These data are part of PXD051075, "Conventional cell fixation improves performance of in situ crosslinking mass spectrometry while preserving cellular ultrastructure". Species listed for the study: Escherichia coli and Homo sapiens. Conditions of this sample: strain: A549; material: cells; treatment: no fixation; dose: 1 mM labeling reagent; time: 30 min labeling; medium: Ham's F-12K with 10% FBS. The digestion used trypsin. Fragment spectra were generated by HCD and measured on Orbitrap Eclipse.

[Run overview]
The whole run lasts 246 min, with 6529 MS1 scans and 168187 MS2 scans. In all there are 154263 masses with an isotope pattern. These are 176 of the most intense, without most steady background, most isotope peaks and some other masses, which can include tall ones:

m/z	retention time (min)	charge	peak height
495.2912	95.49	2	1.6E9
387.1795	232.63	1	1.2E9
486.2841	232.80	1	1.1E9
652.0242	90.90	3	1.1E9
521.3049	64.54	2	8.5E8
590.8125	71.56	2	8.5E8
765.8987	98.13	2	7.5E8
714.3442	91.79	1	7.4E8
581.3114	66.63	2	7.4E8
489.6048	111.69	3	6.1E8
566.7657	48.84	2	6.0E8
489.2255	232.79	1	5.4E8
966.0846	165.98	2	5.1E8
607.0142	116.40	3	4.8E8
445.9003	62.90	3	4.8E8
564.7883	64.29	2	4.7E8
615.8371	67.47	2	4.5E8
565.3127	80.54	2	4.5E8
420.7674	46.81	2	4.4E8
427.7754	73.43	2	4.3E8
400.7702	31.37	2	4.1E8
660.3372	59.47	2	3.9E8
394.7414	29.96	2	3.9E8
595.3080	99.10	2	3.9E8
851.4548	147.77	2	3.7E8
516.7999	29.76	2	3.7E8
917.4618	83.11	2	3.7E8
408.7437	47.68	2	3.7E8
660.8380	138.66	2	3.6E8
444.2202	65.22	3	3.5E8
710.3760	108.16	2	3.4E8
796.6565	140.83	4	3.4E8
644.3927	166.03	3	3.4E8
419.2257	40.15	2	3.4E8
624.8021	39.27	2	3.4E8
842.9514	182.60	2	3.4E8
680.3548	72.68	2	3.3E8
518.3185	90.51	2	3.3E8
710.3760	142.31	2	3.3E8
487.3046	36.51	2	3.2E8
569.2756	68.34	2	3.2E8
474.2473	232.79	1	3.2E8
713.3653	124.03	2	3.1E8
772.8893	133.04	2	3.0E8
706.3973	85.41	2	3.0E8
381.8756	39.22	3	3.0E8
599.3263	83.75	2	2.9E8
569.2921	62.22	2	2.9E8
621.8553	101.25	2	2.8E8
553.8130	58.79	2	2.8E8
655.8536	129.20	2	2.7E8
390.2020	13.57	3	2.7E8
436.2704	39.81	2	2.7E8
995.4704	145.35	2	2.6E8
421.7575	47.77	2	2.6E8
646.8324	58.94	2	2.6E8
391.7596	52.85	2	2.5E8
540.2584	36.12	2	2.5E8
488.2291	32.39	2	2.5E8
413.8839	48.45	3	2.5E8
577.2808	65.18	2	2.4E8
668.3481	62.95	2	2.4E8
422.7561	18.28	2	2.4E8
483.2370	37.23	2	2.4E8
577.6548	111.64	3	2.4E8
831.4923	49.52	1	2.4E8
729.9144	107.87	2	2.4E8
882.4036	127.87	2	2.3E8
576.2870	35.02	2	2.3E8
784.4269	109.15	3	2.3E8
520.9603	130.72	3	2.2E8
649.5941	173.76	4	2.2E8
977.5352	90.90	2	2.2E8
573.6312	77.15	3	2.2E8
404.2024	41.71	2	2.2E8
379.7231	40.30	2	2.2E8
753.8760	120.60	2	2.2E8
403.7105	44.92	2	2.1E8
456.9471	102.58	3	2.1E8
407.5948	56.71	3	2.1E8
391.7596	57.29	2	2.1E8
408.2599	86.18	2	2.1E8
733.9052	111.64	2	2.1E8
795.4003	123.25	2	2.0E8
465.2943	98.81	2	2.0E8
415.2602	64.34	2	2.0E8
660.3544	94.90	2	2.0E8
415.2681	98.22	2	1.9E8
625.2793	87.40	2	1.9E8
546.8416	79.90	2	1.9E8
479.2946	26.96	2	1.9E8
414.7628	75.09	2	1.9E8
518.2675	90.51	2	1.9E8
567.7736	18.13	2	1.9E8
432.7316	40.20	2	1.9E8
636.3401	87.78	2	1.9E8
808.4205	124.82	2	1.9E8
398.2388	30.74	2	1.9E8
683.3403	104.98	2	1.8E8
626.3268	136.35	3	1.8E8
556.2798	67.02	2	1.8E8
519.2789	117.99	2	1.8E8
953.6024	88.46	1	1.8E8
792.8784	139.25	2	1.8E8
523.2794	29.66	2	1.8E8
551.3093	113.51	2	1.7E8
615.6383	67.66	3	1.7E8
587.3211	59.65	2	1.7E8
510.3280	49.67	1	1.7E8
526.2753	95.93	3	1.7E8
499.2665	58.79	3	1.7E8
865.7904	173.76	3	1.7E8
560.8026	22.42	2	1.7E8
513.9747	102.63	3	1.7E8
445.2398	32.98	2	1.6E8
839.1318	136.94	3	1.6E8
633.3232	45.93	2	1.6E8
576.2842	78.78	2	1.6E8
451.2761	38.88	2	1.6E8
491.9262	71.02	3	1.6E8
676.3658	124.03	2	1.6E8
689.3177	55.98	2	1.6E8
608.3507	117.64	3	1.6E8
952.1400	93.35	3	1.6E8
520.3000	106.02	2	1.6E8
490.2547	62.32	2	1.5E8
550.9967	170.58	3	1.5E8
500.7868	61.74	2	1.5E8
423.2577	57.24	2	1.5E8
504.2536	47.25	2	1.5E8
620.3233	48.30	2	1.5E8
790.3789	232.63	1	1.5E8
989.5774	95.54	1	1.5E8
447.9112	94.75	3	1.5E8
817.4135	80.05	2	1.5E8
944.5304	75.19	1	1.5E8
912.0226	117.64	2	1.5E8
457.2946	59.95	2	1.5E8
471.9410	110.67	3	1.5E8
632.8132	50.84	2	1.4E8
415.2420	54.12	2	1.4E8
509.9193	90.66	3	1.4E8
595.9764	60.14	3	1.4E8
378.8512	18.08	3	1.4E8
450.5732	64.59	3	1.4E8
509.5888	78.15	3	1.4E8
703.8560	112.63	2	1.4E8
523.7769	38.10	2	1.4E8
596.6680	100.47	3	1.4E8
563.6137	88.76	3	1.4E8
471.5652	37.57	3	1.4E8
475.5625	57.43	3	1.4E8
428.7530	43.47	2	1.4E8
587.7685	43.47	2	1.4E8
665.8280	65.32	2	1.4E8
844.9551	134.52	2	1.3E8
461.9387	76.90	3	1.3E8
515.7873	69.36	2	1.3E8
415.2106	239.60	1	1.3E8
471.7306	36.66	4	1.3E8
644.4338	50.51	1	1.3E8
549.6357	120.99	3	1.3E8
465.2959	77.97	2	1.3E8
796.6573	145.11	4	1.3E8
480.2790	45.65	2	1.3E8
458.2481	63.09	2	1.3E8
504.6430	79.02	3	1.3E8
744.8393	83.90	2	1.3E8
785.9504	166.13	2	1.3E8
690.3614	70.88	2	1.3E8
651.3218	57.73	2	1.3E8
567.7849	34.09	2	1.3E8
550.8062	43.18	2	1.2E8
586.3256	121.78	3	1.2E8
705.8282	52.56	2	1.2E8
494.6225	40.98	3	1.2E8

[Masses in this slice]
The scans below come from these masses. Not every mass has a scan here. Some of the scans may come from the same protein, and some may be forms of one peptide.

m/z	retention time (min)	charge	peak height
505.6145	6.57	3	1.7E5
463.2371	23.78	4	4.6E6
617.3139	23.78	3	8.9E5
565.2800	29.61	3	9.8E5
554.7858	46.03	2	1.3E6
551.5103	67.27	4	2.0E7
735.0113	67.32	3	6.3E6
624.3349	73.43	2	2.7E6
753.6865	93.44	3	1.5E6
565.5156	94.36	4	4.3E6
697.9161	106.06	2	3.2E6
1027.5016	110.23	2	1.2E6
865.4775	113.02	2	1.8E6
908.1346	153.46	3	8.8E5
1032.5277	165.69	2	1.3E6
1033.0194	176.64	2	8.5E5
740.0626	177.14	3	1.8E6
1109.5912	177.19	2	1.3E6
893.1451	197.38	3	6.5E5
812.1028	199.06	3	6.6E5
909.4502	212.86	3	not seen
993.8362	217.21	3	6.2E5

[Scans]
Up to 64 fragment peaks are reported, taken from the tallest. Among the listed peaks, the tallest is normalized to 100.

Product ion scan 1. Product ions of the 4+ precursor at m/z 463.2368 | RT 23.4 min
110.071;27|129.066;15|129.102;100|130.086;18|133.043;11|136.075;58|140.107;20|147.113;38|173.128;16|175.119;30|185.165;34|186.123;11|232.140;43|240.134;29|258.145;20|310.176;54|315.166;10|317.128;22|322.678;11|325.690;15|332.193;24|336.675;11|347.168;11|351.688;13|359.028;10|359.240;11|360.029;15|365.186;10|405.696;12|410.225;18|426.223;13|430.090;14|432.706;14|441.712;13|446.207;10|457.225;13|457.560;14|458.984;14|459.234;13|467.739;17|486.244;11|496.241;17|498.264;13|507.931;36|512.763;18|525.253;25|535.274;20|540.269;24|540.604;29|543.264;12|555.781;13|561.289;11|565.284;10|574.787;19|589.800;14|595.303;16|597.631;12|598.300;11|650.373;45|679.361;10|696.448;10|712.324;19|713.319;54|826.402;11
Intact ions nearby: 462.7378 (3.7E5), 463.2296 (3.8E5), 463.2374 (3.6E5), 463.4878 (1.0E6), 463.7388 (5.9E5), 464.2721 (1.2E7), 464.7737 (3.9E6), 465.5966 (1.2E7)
Matched peaks: {"y1 +R": 175.119, "y3^3+ +GR": 130.086, "y8^2+": 410.225, "y9^2+ +D": 467.739, "y10^2+ +D": 525.253, "y11^2+ +V": 574.787, "b6^2+": 351.688, "prec-NH3^4+": 458.984, "immonium H": 110.071, "prec-NH3^4+ M+1": 459.234}
Candidate: HGVSHK[Propionyl]VDDSSGSIGRR
Confidence: 0.35
Protein: Glycine--tRNA ligase (GARS1, P41250), if the peptide is right

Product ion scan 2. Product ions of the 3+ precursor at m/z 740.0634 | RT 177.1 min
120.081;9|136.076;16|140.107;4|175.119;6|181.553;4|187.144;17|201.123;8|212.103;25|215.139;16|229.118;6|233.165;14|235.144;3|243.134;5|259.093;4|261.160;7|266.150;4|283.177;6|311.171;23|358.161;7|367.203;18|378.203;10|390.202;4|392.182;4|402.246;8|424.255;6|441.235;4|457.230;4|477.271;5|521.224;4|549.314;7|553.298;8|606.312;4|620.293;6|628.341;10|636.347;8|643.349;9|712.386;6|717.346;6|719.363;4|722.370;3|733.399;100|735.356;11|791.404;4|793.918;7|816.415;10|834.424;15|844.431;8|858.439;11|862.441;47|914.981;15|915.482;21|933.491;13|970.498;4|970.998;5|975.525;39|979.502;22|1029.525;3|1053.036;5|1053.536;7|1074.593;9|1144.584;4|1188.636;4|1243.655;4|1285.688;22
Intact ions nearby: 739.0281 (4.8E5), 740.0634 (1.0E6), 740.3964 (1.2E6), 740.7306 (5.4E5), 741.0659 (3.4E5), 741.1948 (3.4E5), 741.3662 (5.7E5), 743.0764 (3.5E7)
Matched peaks: {"y1 +R": 175.119, "y4 +GLG": 402.246, "y5 +F": 549.314, "y6 +S": 636.347, "y7 +P": 733.399, "y7^2+": 367.203, "y8 +E": 862.441, "y9 +I": 975.525, "y10 +V": 1074.593, "y11 +N": 1188.636, "y12 +P": 1285.688, "y12^2+": 643.349, "b2 +TL": 215.139, "b3 +Y": 378.203, "b4 +V": 477.271, "b5 +E": 606.312, "b6 +E": 735.356, "b7 +V": 834.424, "b8 +V": 933.491, "b10 +PN": 1144.584, "b11 +V": 1243.655, "y8-H2O": 844.431, "b6-H2O": 717.346, "b7-H2O": 816.415, "b8-H2O": 915.482, "a2": 187.144, "internal VE-CO": 201.123, "internal PN": 212.103, "internal VE": 229.118, "internal IE": 243.134, "internal EE": 259.093, "internal VPN": 311.171, "internal VEE": 358.161, "internal YVE": 392.182, "internal PNVI": 424.255, "internal VEEV": 457.230, "internal YVEE": 521.224, "internal PNVIE": 553.298, "immonium F": 120.081, "immonium Y": 136.076}
Candidate: TLYVEEVVPNVIEPSFGLGR
Confidence: 0.99
Protein: Glycine--tRNA ligase (GARS1, P41250)

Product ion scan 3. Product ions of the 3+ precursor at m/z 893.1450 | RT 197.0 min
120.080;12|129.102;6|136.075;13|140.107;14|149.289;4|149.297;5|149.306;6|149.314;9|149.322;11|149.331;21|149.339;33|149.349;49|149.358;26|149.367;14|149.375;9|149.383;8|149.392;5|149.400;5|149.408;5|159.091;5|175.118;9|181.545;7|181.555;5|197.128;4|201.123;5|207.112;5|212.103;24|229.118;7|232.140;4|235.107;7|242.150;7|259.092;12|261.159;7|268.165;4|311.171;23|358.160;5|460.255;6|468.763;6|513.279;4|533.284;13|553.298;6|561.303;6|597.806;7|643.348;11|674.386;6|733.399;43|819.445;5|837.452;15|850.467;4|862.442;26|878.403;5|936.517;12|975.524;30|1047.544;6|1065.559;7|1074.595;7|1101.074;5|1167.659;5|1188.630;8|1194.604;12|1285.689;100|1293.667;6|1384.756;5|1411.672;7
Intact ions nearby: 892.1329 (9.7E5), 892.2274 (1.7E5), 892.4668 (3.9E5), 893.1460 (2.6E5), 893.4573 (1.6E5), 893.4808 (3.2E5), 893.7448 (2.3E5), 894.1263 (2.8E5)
Matched peaks: {"y1 +R": 175.118, "y2 +G": 232.140, "y7": 733.399, "y8 +E": 862.442, "y9 +I": 975.524, "y10 +V": 1074.595, "y11 +N": 1188.630, "y12 +P": 1285.689, "y12^2+": 643.348, "y13 +V": 1384.756, "b3 +FQK[Propionyl]": 460.255, "b4 +T": 561.303, "b5 +L": 674.386, "b6 +Y": 837.452, "b7 +V": 936.517, "b7^2+": 468.763, "b8 +E": 1065.559, "b8^2+": 533.284, "b9 +E": 1194.604, "b9^2+": 597.806, "b10 +V": 1293.667, "y20-NH3^2+": 1101.074, "b6-H2O": 819.445, "b8-H2O": 1047.544, "internal VP": 197.128, "internal VE-CO": 201.123, "internal SF-CO": 207.112, "internal PN": 212.103, "internal VE": 229.118, "internal SF": 235.107, "internal EE": 259.092, "internal VPN": 311.171, "internal VEE": 358.160, "internal PNVIE": 553.298, "immonium F": 120.080, "immonium Y": 136.075}
Candidate: FQK[Propionyl]TLYVEEVVPNVIEPSFGLGR
Confidence: 0.45
Protein: Glycine--tRNA ligase (GARS1, P41250), if the peptide is right

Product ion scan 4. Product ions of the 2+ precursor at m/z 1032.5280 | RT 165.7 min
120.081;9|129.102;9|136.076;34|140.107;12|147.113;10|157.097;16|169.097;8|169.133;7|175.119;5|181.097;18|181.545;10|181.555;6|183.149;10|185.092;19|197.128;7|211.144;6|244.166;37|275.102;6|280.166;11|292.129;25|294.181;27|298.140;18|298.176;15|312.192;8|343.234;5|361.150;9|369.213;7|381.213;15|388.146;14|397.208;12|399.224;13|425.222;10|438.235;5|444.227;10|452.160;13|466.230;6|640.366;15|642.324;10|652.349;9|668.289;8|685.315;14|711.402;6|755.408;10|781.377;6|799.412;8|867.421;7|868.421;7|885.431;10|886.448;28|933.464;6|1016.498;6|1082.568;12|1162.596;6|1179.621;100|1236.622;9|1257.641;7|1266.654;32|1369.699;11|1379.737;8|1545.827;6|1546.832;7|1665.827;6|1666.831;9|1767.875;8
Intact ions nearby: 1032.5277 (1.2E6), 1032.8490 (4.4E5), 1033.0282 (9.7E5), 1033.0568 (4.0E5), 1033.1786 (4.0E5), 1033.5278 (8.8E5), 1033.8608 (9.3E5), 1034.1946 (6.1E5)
Matched peaks: {"y1 +K": 147.113, "y2 +F": 294.181, "y3 +M": 425.222, "y5 +NL": 652.349, "y6 +F": 799.412, "y7 +S": 886.448, "y9 +PV": 1082.568, "y10 +P": 1179.621, "y11 +S": 1266.654, "y12 +L": 1379.737, "y15 +GND": 1665.827, "b2 +SP": 185.092, "b3 +I": 298.176, "b4 +T": 399.224, "b7 +GND": 685.315, "b9 +LS": 885.431, "y1-H2O": 129.102, "y10-NH3": 1162.596, "b3-H2O": 280.166, "b4-H2O": 381.213, "b5-H2O": 438.235, "b7-NH3": 668.289, "b8-NH3": 781.377, "b9-H2O": 867.421, "a2": 157.097, "internal PV-CO": 169.133, "internal PI-CO": 183.149, "internal PV": 197.128, "internal PI": 211.144, "internal PIT": 312.192, "internal PITG": 369.213, "internal TGND": 388.146, "internal PPVSFN": 642.324, "immonium F": 120.081, "b9-H2O M+1": 868.421, "y15 M+1": 1666.831}
Candidate: SPITGNDLSPPVSFNLMFK
Confidence: 0.99
Protein: Glycine--tRNA ligase (GARS1, P41250)

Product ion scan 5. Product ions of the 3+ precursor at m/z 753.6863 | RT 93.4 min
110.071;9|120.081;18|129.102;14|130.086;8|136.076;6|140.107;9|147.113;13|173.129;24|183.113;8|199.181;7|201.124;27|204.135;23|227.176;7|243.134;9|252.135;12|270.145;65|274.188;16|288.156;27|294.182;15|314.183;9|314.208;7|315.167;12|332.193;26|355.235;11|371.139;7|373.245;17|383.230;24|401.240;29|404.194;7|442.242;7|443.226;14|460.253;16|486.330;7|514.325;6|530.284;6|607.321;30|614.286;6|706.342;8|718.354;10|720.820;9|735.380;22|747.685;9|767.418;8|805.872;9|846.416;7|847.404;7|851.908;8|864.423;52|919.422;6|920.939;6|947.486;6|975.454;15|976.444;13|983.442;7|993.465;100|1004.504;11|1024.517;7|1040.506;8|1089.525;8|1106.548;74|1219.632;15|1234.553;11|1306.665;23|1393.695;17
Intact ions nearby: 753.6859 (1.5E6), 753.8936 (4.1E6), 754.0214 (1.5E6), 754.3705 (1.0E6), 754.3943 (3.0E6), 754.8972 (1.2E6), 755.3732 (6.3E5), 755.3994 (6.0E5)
Matched peaks: {"y1 +K": 147.113, "y2 +F": 294.182, "y6": 706.342, "y9 +GAL": 947.486, "y10 +G": 1004.504, "y15^2+": 851.908, "b13^2+": 720.820, "b15^2+ +LG": 805.872, "b18^2+ +PEE": 983.442, "y1-H2O": 129.102, "y1-NH3": 130.086, "prec-H2O^3+": 747.685, "immonium H": 110.071, "immonium F": 120.081}
Candidate: ASFNHFDK[Propionyl]DHGGALGPEEFK
Confidence: 0.35
Protein: Alpha-actinin-4 (ACTN4, O43707), if the peptide is right

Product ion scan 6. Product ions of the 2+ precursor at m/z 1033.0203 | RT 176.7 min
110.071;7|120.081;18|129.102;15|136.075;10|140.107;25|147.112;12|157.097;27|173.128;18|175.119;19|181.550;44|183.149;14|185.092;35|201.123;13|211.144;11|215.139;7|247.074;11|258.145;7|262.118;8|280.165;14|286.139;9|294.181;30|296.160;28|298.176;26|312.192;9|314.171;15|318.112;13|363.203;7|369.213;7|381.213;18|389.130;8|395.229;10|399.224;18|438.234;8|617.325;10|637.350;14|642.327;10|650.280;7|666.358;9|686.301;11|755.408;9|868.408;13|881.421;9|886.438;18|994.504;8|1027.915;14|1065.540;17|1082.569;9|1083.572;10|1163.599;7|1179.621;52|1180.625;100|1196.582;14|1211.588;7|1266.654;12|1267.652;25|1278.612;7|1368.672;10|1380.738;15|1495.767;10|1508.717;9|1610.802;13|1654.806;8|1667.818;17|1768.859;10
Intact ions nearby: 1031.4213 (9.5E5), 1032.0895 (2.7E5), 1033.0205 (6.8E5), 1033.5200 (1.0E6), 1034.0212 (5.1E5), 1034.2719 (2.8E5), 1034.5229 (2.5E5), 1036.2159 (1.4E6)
Against scan 4, this peptide measures about 0.98 Da heavier. Recurring here: that scan's b2, b3, b4, y1, y2, y9, y10 and y11. Shifted by that mass: scan 4's b7 to 686.301.
Matched peaks: {"y1 +K": 147.112, "y2 +F": 294.181, "y9": 1082.569, "y10 +P": 1179.621, "y11 +S": 1266.654, "b2 +SP": 185.092, "b3 +I": 298.176, "b4 +T": 399.224, "b7 +GN[Deamidated]D": 686.301, "y1-H2O": 129.102, "y9-NH3": 1065.540, "b3-H2O": 280.165, "b4-H2O": 381.213, "b5-H2O": 438.234, "b9-H2O": 868.408, "a2": 157.097, "internal PIT": 312.192, "internal PITG": 369.213, "internal TGN[Deamidated]D": 389.130, "internal LSPP": 395.229, "internal PPVSFN": 642.327, "immonium F": 120.081, "y9 M+1": 1083.572}
Candidate: SPITGN[Deamidated]DLSPPVSFNLMFK
Confidence: 0.85
Protein: Glycine--tRNA ligase (GARS1, P41250)

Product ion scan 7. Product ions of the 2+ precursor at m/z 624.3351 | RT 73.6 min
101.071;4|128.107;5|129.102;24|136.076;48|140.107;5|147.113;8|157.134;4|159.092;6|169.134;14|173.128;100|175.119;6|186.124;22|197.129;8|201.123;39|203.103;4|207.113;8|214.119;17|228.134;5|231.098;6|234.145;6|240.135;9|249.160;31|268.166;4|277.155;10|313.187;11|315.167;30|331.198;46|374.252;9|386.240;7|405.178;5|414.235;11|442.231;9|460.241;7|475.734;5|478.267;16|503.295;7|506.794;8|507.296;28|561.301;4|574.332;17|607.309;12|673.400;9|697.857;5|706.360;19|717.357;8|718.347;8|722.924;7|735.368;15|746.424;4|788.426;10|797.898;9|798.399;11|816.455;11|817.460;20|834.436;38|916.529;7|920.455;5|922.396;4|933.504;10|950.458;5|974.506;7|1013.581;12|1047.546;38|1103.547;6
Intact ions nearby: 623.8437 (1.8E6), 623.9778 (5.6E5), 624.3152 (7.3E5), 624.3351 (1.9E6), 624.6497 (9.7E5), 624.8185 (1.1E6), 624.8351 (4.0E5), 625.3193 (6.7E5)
Matched peaks: {"y1 +K": 147.113, "y2 +S": 234.145, "y3 +P": 331.198, "y4 +E": 460.241, "y5 +F": 607.309, "y6 +Q": 735.368, "y7 +V": 834.436, "y8 +V": 933.504, "y9 +N": 1047.546, "b2 +TV": 201.123, "b3 +N": 315.167, "b4 +V": 414.235, "b7 +VQF": 788.426, "y1-H2O": 129.102, "y3-H2O": 313.187, "y4-H2O": 442.231, "y6-H2O": 717.357, "y6-NH3": 718.347, "a2": 173.128, "a4": 386.240, "internal VN-CO": 186.124, "internal VN": 214.119, "internal VQ": 228.134, "internal QFE": 405.178, "immonium Q": 101.071}
Candidate: TVNVVQFEPSK
Confidence: 0.99
Protein: Glycine--tRNA ligase (GARS1, P41250)
Likely interfering peptide: YLAEKYEWDVAEARK, 3+, precursor 624.32. Ions: b2 277.155, y3 374.252, y4 503.295, y5 574.332, y6 673.400, y8 974.506, y9 1103.547

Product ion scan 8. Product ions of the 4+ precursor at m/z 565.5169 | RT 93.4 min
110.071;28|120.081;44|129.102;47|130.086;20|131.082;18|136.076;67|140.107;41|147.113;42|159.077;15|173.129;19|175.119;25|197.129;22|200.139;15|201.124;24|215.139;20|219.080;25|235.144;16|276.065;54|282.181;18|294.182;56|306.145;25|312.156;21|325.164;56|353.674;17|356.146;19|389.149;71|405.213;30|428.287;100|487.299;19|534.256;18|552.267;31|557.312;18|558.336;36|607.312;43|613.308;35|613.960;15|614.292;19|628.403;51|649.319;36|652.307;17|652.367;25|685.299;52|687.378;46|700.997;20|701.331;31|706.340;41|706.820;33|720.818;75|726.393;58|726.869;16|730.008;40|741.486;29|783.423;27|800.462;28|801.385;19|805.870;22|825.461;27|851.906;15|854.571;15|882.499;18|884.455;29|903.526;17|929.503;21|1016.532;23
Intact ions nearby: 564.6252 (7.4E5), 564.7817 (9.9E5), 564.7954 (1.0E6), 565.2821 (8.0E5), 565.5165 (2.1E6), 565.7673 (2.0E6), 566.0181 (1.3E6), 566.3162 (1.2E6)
Matched peaks: {"y1 +K": 147.113, "y2 +F": 294.182, "y4 +EE": 552.267, "y5 +P": 649.319, "y5^2+": 325.164, "y6 +G": 706.340, "y6^2+": 353.674, "y15^2+": 851.906, "y16^3+ +H": 613.960, "y18^3+ +FN": 700.997, "y19^3+ +S": 730.008, "b2 +AS": 159.077, "b3 +F": 306.145, "b12^2+": 685.299, "b13^2+ +A": 720.818, "b15^2+ +LG": 805.870, "y1-H2O": 129.102, "y1-NH3": 130.086, "y3-H2O": 405.213, "y4-H2O": 534.256, "a2": 131.082, "internal PEE": 356.146, "immonium H": 110.071, "immonium F": 120.081, "y16^3+ M+1": 614.292, "y18^3+ M+1": 701.331}
Candidate: ASFNHFDK[Propionyl]DHGGALGPEEFK
Confidence: 0.75
Protein: Alpha-actinin-4 (ACTN4, O43707), if the peptide is right

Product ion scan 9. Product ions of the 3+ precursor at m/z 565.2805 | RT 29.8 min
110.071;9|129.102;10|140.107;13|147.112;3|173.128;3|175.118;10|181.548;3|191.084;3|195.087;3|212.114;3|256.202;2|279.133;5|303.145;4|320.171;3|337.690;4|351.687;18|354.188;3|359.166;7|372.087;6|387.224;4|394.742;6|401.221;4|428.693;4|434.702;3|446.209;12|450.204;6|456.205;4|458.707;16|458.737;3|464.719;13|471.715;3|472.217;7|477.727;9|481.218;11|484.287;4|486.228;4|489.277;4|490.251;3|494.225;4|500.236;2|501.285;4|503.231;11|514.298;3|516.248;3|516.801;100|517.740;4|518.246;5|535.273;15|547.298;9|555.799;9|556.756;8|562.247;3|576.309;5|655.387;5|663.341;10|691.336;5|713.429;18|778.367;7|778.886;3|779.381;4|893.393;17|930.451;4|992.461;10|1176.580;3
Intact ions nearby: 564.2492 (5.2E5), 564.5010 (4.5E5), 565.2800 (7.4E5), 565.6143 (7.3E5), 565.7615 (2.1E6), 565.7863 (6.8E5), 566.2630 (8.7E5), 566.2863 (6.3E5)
Matched peaks: {"y1 +R": 175.118, "y5": 489.277, "y6 +S": 576.309, "y7 +S": 663.341, "y8 +D": 778.367, "y9 +D": 893.393, "y10 +V": 992.461, "y11 +K[Propionyl]": 1176.580, "y15^2+": 778.886, "b2 +HG": 195.087, "b5 +VSH": 518.246, "b6^2+ +K[Propionyl]": 351.687, "b7^2+ +V": 401.221, "b8^2+ +D": 458.737, "b9^2+ +D": 516.248, "b5-H2O": 500.236, "a5": 490.251, "immonium H": 110.071, "y15^2+ M+1": 779.381}
Candidate: HGVSHK[Propionyl]VDDSSGSIGR
Confidence: 0.90
Protein: Glycine--tRNA ligase (GARS1, P41250)

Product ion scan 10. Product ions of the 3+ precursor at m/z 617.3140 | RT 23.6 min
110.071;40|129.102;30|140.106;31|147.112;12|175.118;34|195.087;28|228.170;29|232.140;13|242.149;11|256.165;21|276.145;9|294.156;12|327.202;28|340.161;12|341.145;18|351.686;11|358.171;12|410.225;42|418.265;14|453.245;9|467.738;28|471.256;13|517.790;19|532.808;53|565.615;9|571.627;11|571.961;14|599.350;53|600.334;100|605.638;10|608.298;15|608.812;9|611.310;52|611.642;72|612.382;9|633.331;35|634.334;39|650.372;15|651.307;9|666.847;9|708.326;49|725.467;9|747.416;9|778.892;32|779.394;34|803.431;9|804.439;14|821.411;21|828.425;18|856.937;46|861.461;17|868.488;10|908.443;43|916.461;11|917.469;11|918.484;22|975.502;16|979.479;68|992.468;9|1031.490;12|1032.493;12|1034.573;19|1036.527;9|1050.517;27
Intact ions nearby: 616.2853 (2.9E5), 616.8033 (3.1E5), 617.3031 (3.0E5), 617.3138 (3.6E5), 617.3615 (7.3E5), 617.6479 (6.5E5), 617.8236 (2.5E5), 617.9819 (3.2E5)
Compared with scan 9, the neutral mass is about 156.10 Da heavier. Recurring here: scan 9's b2, b6^2+ and y1. Shifted by that mass, divided by the ion's charge: scan 9's y15^2+ to 856.937 (y16^2+ here).
Matched peaks: {"y1 +R": 175.118, "y8^2+": 410.225, "y9^2+ +D": 467.738, "y12^2+ +K[Propionyl]VD": 666.847, "y14^2+ +SH": 778.892, "y15^2+ +V": 828.425, "y16^2+ +G": 856.937, "y16^3+": 571.627, "b2 +HG": 195.087, "b3 +V": 294.156, "b6^2+ +SHK[Propionyl]": 351.686, "b8 +VD": 916.461, "b9 +D": 1031.490, "b3-H2O": 276.145, "prec-H2O^3+": 611.310, "prec-NH3^3+": 611.642, "immonium H": 110.071, "y16^3+ M+1": 571.961, "y14^2+ M+1": 779.394, "b8 M+1": 917.469, "b9 M+1": 1032.493}
Candidate: HGVSHK[Propionyl]VDDSSGSIGRR
Confidence: 0.90
Protein: Glycine--tRNA ligase (GARS1, P41250)

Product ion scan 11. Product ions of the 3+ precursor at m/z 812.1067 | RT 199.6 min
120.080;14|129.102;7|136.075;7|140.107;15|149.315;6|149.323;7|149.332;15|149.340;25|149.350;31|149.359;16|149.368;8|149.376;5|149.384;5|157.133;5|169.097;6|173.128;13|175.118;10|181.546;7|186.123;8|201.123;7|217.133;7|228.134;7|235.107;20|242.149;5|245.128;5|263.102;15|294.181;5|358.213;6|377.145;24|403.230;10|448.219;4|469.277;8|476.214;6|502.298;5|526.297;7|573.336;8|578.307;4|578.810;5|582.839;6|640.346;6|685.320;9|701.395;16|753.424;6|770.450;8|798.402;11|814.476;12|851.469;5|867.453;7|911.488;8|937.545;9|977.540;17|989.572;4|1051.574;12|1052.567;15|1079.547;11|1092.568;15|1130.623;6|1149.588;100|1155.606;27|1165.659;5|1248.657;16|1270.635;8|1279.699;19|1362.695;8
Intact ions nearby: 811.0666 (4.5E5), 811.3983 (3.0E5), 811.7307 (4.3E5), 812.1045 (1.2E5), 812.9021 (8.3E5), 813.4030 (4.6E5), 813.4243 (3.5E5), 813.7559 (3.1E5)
Matched peaks: {"y2 +FK": 294.181, "y5 +FDE": 685.320, "y6 +L": 798.402, "y7 +L": 911.488, "y9 +PF": 1155.606, "y9^2+": 578.307, "y10 +D": 1270.635, "b2 +SI": 201.123, "b6": 640.346, "b7 +L": 753.424, "b8 +K[Propionyl]": 937.545, "b8^2+": 469.277, "b9^2+ +N": 526.297, "b10^2+ +L": 582.839, "b11 +D": 1279.699, "y1-H2O": 129.102, "a2": 173.128, "internal PFL": 358.213, "immonium F": 120.080, "y9^2+ M+1": 578.810}
Candidate: SIGRPELK[Propionyl]NLDPFLLFDEFK
Confidence: 0.90
Protein: Pirin (PIR, O00625)

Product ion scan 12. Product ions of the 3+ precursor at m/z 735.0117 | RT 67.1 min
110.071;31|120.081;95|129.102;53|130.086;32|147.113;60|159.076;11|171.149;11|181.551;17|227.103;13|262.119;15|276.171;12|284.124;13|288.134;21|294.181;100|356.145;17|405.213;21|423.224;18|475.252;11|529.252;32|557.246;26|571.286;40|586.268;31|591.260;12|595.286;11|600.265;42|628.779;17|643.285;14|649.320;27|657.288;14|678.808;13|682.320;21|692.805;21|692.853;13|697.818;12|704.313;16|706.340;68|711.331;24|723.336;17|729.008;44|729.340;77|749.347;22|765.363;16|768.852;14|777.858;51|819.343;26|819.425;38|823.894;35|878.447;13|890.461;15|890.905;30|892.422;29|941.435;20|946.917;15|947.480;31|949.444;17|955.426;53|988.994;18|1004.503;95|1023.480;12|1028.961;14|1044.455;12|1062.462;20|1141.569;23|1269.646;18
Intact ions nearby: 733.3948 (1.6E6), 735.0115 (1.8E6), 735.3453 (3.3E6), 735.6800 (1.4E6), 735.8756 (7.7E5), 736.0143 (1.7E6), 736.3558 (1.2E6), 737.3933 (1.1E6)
Matched peaks: {"y1 +K": 147.113, "y2 +F": 294.181, "y3 +E": 423.224, "y5 +PE": 649.320, "y6 +G": 706.340, "y7 +L": 819.425, "y8 +A": 890.461, "y9 +G": 947.480, "y10 +G": 1004.503, "y11 +H": 1141.569, "y11^2+": 571.286, "y13^2+ +KD": 692.853, "y15^2+ +FD": 823.894, "y16^2+ +H": 892.422, "y17^2+ +N": 949.444, "y18^3+ +F": 682.320, "y19^3+ +S": 711.331, "b2 +AS": 159.076, "b5 +FNH": 557.246, "b6 +F": 704.313, "b7 +D": 819.343, "b9 +KD": 1062.462, "b10^2+ +H": 600.265, "b11^2+ +G": 628.779, "b12^2+ +G": 657.288, "b13^2+ +A": 692.805, "b14^2+ +L": 749.347, "b15^2+ +G": 777.858, "b17^2+ +PE": 890.905, "b18^2+ +E": 955.426, "b19^2+ +F": 1028.961, "y1-H2O": 129.102, "y1-NH3": 130.086, "y2-H2O": 276.171, "y3-H2O": 405.213, "b3-H2O": 288.134, "b9-H2O": 1044.455, "b10-H2O^2+": 591.260, "b15-H2O^2+": 768.852, "b18-NH3^2+": 946.917, "a5": 529.252, "prec-H2O^3+": 729.008, "prec-NH3^3+": 729.340, "internal PE": 227.103, "internal FN": 262.119, "internal GPE": 284.124, "internal PEE": 356.145, "immonium H": 110.071, "immonium F": 120.081}
Candidate: ASFNHFDKDHGGALGPEEFK
Confidence: 0.99
Protein: Alpha-actinin-4 (ACTN4, O43707)

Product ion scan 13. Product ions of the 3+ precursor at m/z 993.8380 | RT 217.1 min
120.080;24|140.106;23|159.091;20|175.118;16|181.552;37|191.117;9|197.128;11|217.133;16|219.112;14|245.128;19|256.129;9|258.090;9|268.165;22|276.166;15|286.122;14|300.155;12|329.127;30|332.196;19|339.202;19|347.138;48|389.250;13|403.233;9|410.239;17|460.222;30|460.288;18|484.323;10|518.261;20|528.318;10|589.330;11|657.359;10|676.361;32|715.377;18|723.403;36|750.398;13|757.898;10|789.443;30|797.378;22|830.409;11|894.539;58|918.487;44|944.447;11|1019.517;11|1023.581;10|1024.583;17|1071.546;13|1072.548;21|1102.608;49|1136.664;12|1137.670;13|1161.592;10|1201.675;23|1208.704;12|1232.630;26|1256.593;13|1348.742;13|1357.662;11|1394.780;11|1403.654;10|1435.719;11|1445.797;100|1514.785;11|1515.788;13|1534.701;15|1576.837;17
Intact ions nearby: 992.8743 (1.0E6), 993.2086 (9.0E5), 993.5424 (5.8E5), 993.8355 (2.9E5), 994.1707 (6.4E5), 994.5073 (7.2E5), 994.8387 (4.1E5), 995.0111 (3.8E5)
Matched peaks: {"y1 +R": 175.118, "y2 +T": 276.166, "y3 +L": 389.250, "y4 +A": 460.288, "y5 +E": 589.330, "y6 +S": 676.361, "y7 +L": 789.443, "y8 +E": 918.487, "y9 +K[Propionyl]": 1102.608, "y10 +V": 1201.675, "y11 +F": 1348.742, "y12 +P": 1445.797, "y12^2+": 723.403, "y13 +M": 1576.837, "b3 +C[Carbamidomethyl]SV": 347.138, "b4 +L": 460.222, "b11": 1256.593, "b12 +F": 1403.654, "b13 +M": 1534.701, "b3-H2O": 329.127, "internal PF-CO": 217.133, "internal PF": 245.128, "internal PFVK[Propionyl]": 528.318, "internal PFVK[Propionyl]E": 657.359, "immonium F": 120.080}
Candidate: C[Carbamidomethyl]SVLPLSQNQEFMPFVK[Propionyl]ELSEALTR
Confidence: 0.90
Protein: Glycine--tRNA ligase (GARS1, P41250)

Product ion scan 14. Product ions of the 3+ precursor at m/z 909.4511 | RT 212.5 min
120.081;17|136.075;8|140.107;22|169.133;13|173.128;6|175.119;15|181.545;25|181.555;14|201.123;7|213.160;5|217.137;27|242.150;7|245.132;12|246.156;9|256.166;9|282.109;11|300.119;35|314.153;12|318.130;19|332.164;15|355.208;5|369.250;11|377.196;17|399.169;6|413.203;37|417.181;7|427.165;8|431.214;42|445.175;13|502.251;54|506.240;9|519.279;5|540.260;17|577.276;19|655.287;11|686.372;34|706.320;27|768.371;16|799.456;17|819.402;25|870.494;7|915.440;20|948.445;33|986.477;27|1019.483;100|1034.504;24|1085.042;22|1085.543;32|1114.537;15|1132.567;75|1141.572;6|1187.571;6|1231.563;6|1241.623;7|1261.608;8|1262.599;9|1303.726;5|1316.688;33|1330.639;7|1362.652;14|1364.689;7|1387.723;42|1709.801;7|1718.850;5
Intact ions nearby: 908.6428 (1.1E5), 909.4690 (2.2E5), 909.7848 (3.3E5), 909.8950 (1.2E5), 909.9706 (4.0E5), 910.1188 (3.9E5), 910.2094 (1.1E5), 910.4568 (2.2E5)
Matched peaks: {"y1 +R": 175.119, "y4 +FMS": 540.260, "y5 +D": 655.287, "y6 +I": 768.371, "y7 +F": 915.440, "y8 +A": 986.477, "y9 +Q": 1114.537, "y10 +F": 1261.608, "y11 +T": 1362.652, "y15": 1718.850, "y18^2+ +PN[Deamidated]H": 1034.504, "b2 +IM": 245.132, "b3 +S": 332.164, "b13": 1364.689, "b3-H2O": 314.153, "b20-H2O^2+": 1085.042, "a2": 217.137, "immonium F": 120.081, "b20-H2O^2+ M+1": 1085.543}
Candidate: IMSLVDPN[Deamidated]HSGLVTFQAFIDFMSR
Confidence: 0.95
Protein: Alpha-actinin-4 (ACTN4, O43707)

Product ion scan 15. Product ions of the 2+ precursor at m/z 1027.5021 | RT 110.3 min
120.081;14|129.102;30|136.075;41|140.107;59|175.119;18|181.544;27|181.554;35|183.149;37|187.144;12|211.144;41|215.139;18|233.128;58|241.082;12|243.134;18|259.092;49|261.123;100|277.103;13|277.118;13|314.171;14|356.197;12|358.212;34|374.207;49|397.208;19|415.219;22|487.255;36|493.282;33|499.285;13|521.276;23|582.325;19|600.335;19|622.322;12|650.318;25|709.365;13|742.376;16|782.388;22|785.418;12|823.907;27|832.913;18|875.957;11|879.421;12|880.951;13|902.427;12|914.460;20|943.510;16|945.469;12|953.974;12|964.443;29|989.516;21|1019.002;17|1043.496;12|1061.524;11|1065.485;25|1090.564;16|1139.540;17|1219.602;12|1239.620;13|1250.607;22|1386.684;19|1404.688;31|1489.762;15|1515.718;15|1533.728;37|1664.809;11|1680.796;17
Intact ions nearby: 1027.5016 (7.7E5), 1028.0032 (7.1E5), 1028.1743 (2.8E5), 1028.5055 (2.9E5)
Matched peaks: {"y2 +EE": 277.103, "y8": 989.516, "y9 +T": 1090.564, "y10 +E": 1219.602, "y12 +GQ": 1404.688, "y13 +E": 1533.728, "y14 +F": 1680.796, "b2 +YP": 261.123, "b3 +L": 374.207, "b4 +F": 521.276, "b5 +E": 650.318, "b8 +GQE": 964.443, "b9 +T": 1065.485, "b11 +GK": 1250.607, "b13^2+ +K[Propionyl]E": 782.388, "b14 +T": 1664.809, "b14^2+": 832.913, "b16^2+ +IE": 953.974, "y2-H2O": 259.092, "y12-H2O": 1386.684, "y13-H2O": 1515.718, "b3-H2O": 356.197, "b14-H2O^2+": 823.907, "b16-NH3^2+": 945.469, "a2": 233.128, "a4": 493.282, "a5": 622.322, "internal PL-CO": 183.149, "internal TI-CO": 187.144, "internal PL": 211.144, "internal TI": 215.139, "internal IE": 243.134, "internal FE": 277.118, "internal K[Propionyl]E": 314.171, "internal PLF": 358.212, "internal K[Propionyl]ET-H2O": 397.208, "internal K[Propionyl]ET": 415.219, "internal PLFE": 487.255, "internal GKK[Propionyl]E": 499.285, "immonium F": 120.081, "immonium Y": 136.075}
Candidate: YPLFEGQETGKK[Propionyl]ETIEE
Confidence: 0.80
Next best: YPLFEGQETGK[Propionyl]KETIEE, probability 0.05
The peaks do not settle the modification site.
Protein: Glycine--tRNA ligase (GARS1, P41250)

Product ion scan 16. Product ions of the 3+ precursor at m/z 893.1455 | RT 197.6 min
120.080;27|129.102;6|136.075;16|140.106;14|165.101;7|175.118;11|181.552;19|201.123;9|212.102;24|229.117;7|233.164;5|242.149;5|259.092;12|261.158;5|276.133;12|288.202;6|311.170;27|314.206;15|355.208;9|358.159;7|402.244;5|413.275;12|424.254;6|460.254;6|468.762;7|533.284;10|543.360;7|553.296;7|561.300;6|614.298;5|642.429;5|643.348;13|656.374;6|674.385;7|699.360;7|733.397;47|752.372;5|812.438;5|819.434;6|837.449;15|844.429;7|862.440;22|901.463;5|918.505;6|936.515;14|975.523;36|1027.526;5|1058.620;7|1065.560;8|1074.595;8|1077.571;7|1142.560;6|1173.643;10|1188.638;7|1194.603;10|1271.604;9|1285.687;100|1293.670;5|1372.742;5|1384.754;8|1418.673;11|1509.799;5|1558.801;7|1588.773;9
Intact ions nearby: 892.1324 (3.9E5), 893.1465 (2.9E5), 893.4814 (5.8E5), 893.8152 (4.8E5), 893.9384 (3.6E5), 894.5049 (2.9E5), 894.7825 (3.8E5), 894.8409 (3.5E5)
Relative to scan 2, the neutral mass is about 459.25 Da heavier. Shared peaks include that scan's y4, y7, y8, y9, y10, y11, y12 and y12^2+. Shifted by that mass: that scan's b2 to 674.385 (b5 here), b3 to 837.449 (b6 here), b4 to 936.515 (b7 here), b5 to 1065.560 (b8 here), b6 to 1194.603 (b9 here).
Matched peaks: {"y1 +R": 175.118, "y4 +GLG": 402.244, "y7 +PSF": 733.397, "y8 +E": 862.440, "y9 +I": 975.523, "y10 +V": 1074.595, "y11 +N": 1188.638, "y12 +P": 1285.687, "y12^2+": 643.348, "y13 +V": 1384.754, "b2 +FQ": 276.133, "b3 +K[Propionyl]": 460.254, "b4 +T": 561.300, "b5 +L": 674.385, "b6 +Y": 837.449, "b7 +V": 936.515, "b7^2+": 468.762, "b8 +E": 1065.560, "b8^2+": 533.284, "b9 +E": 1194.603, "b10 +V": 1293.670, "y8-H2O": 844.429, "b5-H2O": 656.374, "b6-H2O": 819.434, "b7-H2O": 918.505, "internal VE-CO": 201.123, "internal PN": 212.102, "internal VE": 229.117, "internal EE": 259.092, "internal VPN": 311.170, "internal VEE": 358.159, "internal PNVI": 424.254, "internal PNVIE": 553.296, "immonium F": 120.080, "immonium Y": 136.075}
Candidate: FQK[Propionyl]TLYVEEVVPNVIEPSFGLGR
Confidence: 0.90
Protein: Glycine--tRNA ligase (GARS1, P41250)

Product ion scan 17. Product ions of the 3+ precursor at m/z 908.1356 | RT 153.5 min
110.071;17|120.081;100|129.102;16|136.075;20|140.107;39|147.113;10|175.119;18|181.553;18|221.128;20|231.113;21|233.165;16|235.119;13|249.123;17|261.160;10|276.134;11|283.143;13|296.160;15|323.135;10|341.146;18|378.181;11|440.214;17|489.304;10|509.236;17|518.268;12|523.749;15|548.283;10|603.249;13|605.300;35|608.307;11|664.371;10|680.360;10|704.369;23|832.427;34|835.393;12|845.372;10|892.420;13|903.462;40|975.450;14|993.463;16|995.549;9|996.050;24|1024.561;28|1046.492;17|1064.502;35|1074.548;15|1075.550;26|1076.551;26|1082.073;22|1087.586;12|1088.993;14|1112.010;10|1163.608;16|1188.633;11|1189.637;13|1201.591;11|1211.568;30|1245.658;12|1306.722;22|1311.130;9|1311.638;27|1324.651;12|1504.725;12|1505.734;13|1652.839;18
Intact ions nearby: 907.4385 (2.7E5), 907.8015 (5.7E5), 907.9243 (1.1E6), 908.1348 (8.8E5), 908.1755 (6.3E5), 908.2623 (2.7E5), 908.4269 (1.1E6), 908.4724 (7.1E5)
Matched peaks: {"y1 +R": 175.119, "y5": 518.268, "y6 +S": 605.300, "y7 +V": 704.369, "y8 +Q": 832.427, "y9 +A": 903.462, "y10 +K[Propionyl]": 1087.586, "y12 +SA": 1245.658, "y19^2+": 1082.073, "b2 +FQ": 276.134, "b10": 1201.591, "immonium H": 110.071, "immonium F": 120.081, "immonium Y": 136.075}
Candidate: FQNVADLHLYLYSAK[Propionyl]AQVSGQSAR
Confidence: 0.90
Protein: Glycine--tRNA ligase (GARS1, P41250)

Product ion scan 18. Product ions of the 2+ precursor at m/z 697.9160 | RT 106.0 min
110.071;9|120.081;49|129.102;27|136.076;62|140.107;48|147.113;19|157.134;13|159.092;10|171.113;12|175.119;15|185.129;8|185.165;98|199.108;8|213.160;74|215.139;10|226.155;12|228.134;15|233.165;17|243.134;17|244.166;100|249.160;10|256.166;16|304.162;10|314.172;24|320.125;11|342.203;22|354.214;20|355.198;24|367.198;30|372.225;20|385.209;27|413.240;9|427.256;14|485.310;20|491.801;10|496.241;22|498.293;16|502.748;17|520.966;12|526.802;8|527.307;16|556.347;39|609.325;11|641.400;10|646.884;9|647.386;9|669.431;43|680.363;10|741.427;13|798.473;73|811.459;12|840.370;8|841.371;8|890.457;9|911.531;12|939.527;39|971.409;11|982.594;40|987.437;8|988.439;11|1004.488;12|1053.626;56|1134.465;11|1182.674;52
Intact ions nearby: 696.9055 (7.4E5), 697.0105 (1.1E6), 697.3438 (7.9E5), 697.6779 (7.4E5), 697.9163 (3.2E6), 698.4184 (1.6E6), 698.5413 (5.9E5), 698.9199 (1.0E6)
Matched peaks: {"y1 +K": 147.113, "y2 +P": 244.166, "y3 +Q": 372.225, "y4 +L": 485.310, "y5 +A": 556.347, "y6 +L": 669.431, "y7 +E": 798.473, "y8 +K[Propionyl]": 982.594, "y8^2+": 491.801, "y9 +A": 1053.626, "y10 +E": 1182.674, "b2 +VL": 213.160, "b3 +E": 342.203, "b4 +A": 413.240, "y1-H2O": 129.102, "y2-H2O": 226.155, "y3-H2O": 354.214, "y3-NH3": 355.198, "a2": 185.165, "internal LA-CO": 157.134, "internal LA": 185.129, "internal LE-CO": 215.139, "internal LE": 243.134, "internal AK[Propionyl]": 256.166, "internal K[Propionyl]E": 314.172, "internal EAK[Propionyl]-H2O": 367.198, "internal EAK[Propionyl]": 385.209, "internal K[Propionyl]EL": 427.256, "internal LEAK[Propionyl]": 498.293}
Candidate: VLEAK[Propionyl]ELALQPK
Confidence: 0.90
Protein: Glycine--tRNA ligase (GARS1, P41250)

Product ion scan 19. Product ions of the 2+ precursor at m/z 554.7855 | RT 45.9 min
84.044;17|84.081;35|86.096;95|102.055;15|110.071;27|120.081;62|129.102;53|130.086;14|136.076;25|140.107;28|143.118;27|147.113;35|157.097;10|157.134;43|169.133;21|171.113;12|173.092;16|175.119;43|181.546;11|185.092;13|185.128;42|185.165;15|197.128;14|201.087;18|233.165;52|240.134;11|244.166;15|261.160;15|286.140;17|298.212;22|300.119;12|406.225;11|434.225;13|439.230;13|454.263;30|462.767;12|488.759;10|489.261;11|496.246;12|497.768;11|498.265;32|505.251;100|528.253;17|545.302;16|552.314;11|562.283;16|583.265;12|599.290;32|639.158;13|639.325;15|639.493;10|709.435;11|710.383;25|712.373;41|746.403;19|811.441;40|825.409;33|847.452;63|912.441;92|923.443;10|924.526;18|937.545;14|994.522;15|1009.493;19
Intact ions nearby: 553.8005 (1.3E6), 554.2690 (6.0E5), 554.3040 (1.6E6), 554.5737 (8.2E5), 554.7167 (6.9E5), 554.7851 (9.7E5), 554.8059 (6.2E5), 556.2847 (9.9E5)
Matched peaks: {"y1 +R": 175.119, "y3 +TY": 439.230, "y4 +I": 552.314, "y6 +SA": 710.383, "y7 +D": 825.409, "y8 +S": 912.441, "y9 +P": 1009.493, "y9^2+": 505.251, "b2 +VP": 197.128, "y9-H2O^2+": 496.246, "a2": 169.133, "internal PSD": 300.119, "immonium L/I": 86.096, "immonium Y": 136.076}
Candidate: VPSDSAITYR
Confidence: 0.99
Protein: Nuclear receptor corepressor 2 (NCOR2, Q9Y618)
Likely interfering peptide: ALIVLAHSER, 2+, precursor 554.83. Ions: b2 185.128, b3 298.212, y4 528.253, y5 599.290, y6 712.373, y7 811.441, y8 924.526

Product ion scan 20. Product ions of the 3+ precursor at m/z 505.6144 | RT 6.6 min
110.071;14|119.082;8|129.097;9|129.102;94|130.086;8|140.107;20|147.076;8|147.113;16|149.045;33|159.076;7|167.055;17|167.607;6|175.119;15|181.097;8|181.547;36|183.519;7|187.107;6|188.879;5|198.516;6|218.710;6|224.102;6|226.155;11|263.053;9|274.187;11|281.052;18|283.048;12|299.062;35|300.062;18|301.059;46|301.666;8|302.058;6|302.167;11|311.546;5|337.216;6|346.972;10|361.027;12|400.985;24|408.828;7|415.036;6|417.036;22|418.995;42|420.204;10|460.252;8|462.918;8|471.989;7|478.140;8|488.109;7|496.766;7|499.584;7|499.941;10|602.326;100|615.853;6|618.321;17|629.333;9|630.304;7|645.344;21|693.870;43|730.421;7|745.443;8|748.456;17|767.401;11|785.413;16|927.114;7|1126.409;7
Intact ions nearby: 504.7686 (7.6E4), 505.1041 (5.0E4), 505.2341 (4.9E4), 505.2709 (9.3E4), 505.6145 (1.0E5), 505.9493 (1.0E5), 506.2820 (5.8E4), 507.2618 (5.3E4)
Matched peaks: {"y1 +R": 175.119, "y6": 602.326, "y6^2+": 301.666, "y7 +K": 730.421, "y13^2+": 645.344, "y14^2+ +P": 693.870, "y14^3+": 462.918, "b2 +KP": 226.155, "b8": 785.413, "b8-H2O": 767.401, "prec-NH3^3+": 499.941}
Candidate: KPSGGSSK[Propionyl]KPATSAR
Confidence: 0.40
Protein: Heterochromatin protein 1-binding protein 3 (HP1BP3, Q5SSJ5), if the peptide is right

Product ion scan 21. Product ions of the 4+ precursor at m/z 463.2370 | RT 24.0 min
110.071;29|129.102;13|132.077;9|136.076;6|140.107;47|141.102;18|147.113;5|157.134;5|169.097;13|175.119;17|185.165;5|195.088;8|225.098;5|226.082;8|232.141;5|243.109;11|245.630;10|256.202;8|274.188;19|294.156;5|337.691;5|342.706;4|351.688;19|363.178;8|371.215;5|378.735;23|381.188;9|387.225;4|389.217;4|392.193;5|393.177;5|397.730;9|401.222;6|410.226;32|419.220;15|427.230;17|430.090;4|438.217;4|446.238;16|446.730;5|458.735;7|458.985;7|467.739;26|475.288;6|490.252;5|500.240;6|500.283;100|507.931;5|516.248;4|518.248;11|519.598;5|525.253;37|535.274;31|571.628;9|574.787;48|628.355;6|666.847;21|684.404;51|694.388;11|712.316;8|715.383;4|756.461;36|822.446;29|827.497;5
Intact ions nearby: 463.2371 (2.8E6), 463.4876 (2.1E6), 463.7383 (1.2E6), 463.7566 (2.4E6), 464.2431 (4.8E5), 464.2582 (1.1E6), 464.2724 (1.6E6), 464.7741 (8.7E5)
Same neutral mass as scan 10, in a different charge state and at about the same time. The peaks in common include scan 10's b2, b3, b6^2+, y1, y8^2+, y9^2+, y12^2+ and y16^3+.
Matched peaks: {"y1 +R": 175.119, "y8^2+": 410.226, "y9^2+ +D": 467.739, "y10^2+ +D": 525.253, "y11^2+ +V": 574.787, "y12^2+ +K[Propionyl]": 666.847, "y14^3+ +SH": 519.598, "y16^3+ +GV": 571.628, "b2 +HG": 195.088, "b3 +V": 294.156, "b4 +S": 381.188, "b5 +H": 518.248, "b6^2+ +K[Propionyl]": 351.688, "b7^2+ +V": 401.222, "b8^2+ +D": 458.735, "b9^2+ +D": 516.248, "y3-NH3": 371.215, "y6-NH3": 628.355, "y7-NH3": 715.383, "b4-H2O": 363.178, "b5-H2O": 500.240, "a5": 490.252, "prec-NH3^4+": 458.985, "immonium H": 110.071}
Candidate: HGVSHK[Propionyl]VDDSSGSIGRR
Confidence: 0.90
Protein: Glycine--tRNA ligase (GARS1, P41250)

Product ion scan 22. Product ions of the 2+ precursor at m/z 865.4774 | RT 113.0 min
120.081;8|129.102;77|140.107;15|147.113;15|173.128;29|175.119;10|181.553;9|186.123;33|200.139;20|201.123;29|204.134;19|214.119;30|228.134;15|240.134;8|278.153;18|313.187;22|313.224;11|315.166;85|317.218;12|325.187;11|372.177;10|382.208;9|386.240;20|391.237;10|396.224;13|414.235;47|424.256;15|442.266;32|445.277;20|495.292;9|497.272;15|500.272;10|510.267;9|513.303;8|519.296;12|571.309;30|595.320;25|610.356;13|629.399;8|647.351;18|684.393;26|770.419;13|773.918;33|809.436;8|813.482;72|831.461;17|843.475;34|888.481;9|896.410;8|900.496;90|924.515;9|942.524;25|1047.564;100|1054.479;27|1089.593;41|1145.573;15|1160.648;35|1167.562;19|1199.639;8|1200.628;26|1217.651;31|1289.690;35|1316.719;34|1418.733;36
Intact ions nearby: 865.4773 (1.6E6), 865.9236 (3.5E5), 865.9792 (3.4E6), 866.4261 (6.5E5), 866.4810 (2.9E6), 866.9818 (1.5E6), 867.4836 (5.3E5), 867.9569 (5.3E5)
Against scan 7, the neutral mass is about 482.28 Da heavier. Recurring here: scan 7's b2, b3, b4 and y1. Moved by the same mass: that scan's y3 to 813.482 (y8 here), y4 to 942.524 (y9 here), y5 to 1089.593 (y10 here), y6 to 1217.651 (y11 here), y7 to 1316.719 (y12 here).
Matched peaks: {"y1 +K": 147.113, "y2 +G": 204.134, "y3 +I": 317.218, "y5 +GA": 445.277, "y6 +K[Propionyl]": 629.399, "y8 +PS": 813.482, "y9 +E": 942.524, "y10 +F": 1089.593, "y11 +Q": 1217.651, "y12 +V": 1316.719, "b2 +TV": 201.123, "b3 +N": 315.166, "b4 +V": 414.235, "b5 +V": 513.303, "y1-H2O": 129.102, "y2-H2O": 186.123, "y9-H2O": 924.515, "y11-H2O": 1199.639, "y11-NH3": 1200.628, "b4-H2O": 396.224, "b5-H2O": 495.292, "b7-H2O": 770.419, "a2": 173.128, "a4": 386.240, "internal VNV": 313.187, "internal PSK[Propionyl]GA": 497.272, "internal PSK[Propionyl]GAI": 610.356, "immonium F": 120.081}
Candidate: TVNVVQFEPSK[Propionyl]GAIGK
Confidence: 0.90
Protein: Glycine--tRNA ligase (GARS1, P41250)

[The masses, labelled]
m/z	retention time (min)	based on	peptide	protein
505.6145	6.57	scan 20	KPSGGSSK[Propionyl]KPATSAR (only a guess)	HP1BP3, if the peptide is right
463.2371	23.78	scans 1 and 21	HGVSHK[Propionyl]VDDSSGSIGRR	GARS1
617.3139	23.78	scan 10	HGVSHK[Propionyl]VDDSSGSIGRR	GARS1
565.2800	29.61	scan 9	HGVSHK[Propionyl]VDDSSGSIGR	GARS1
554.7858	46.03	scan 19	VPSDSAITYR	NCOR2
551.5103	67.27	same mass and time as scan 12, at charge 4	ASFNHFDKDHGGALGPEEFK	ACTN4
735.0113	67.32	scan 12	ASFNHFDKDHGGALGPEEFK	ACTN4
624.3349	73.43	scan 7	TVNVVQFEPSK	GARS1
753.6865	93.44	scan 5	ASFNHFDK[Propionyl]DHGGALGPEEFK (only a guess)	ACTN4, if the peptide is right
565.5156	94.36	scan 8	ASFNHFDK[Propionyl]DHGGALGPEEFK (uncertain)	ACTN4, if the peptide is right
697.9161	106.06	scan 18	VLEAK[Propionyl]ELALQPK	GARS1
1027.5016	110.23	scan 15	YPLFEGQETGKK[Propionyl]ETIEE (site uncertain)	GARS1
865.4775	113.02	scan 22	TVNVVQFEPSK[Propionyl]GAIGK	GARS1
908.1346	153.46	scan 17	FQNVADLHLYLYSAK[Propionyl]AQVSGQSAR	GARS1
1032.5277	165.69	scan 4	SPITGNDLSPPVSFNLMFK	GARS1
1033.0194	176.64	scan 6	SPITGN[Deamidated]DLSPPVSFNLMFK	GARS1
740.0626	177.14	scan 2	TLYVEEVVPNVIEPSFGLGR	GARS1
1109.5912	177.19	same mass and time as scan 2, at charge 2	TLYVEEVVPNVIEPSFGLGR	GARS1
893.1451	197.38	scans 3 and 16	FQK[Propionyl]TLYVEEVVPNVIEPSFGLGR	GARS1
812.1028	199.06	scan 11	SIGRPELK[Propionyl]NLDPFLLFDEFK	PIR
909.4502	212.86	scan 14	IMSLVDPN[Deamidated]HSGLVTFQAFIDFMSR	ACTN4
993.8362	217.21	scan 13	C[Carbamidomethyl]SVLPLSQNQEFMPFVK[Propionyl]ELSEALTR	GARS1

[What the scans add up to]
- Scans 2, 4, 6, 7, 9, 10, 13, 15, 16, 17, 18, 21 and 22: 11 peptides of Glycine--tRNA ligase (GARS1, P41250). These scans cover residues 104-115, 265-283, 365-388, 491-506, 561-583, 616-657 and 723-739 of its 739 residues. Scans 1 and 3 may belong here too.
- Scans 12 and 14: 2 peptides of Alpha-actinin-4 (ACTN4, O43707). These scans cover residues 772-791 and 814-837 of its 911 residues. Scans 5 and 8 may belong here too.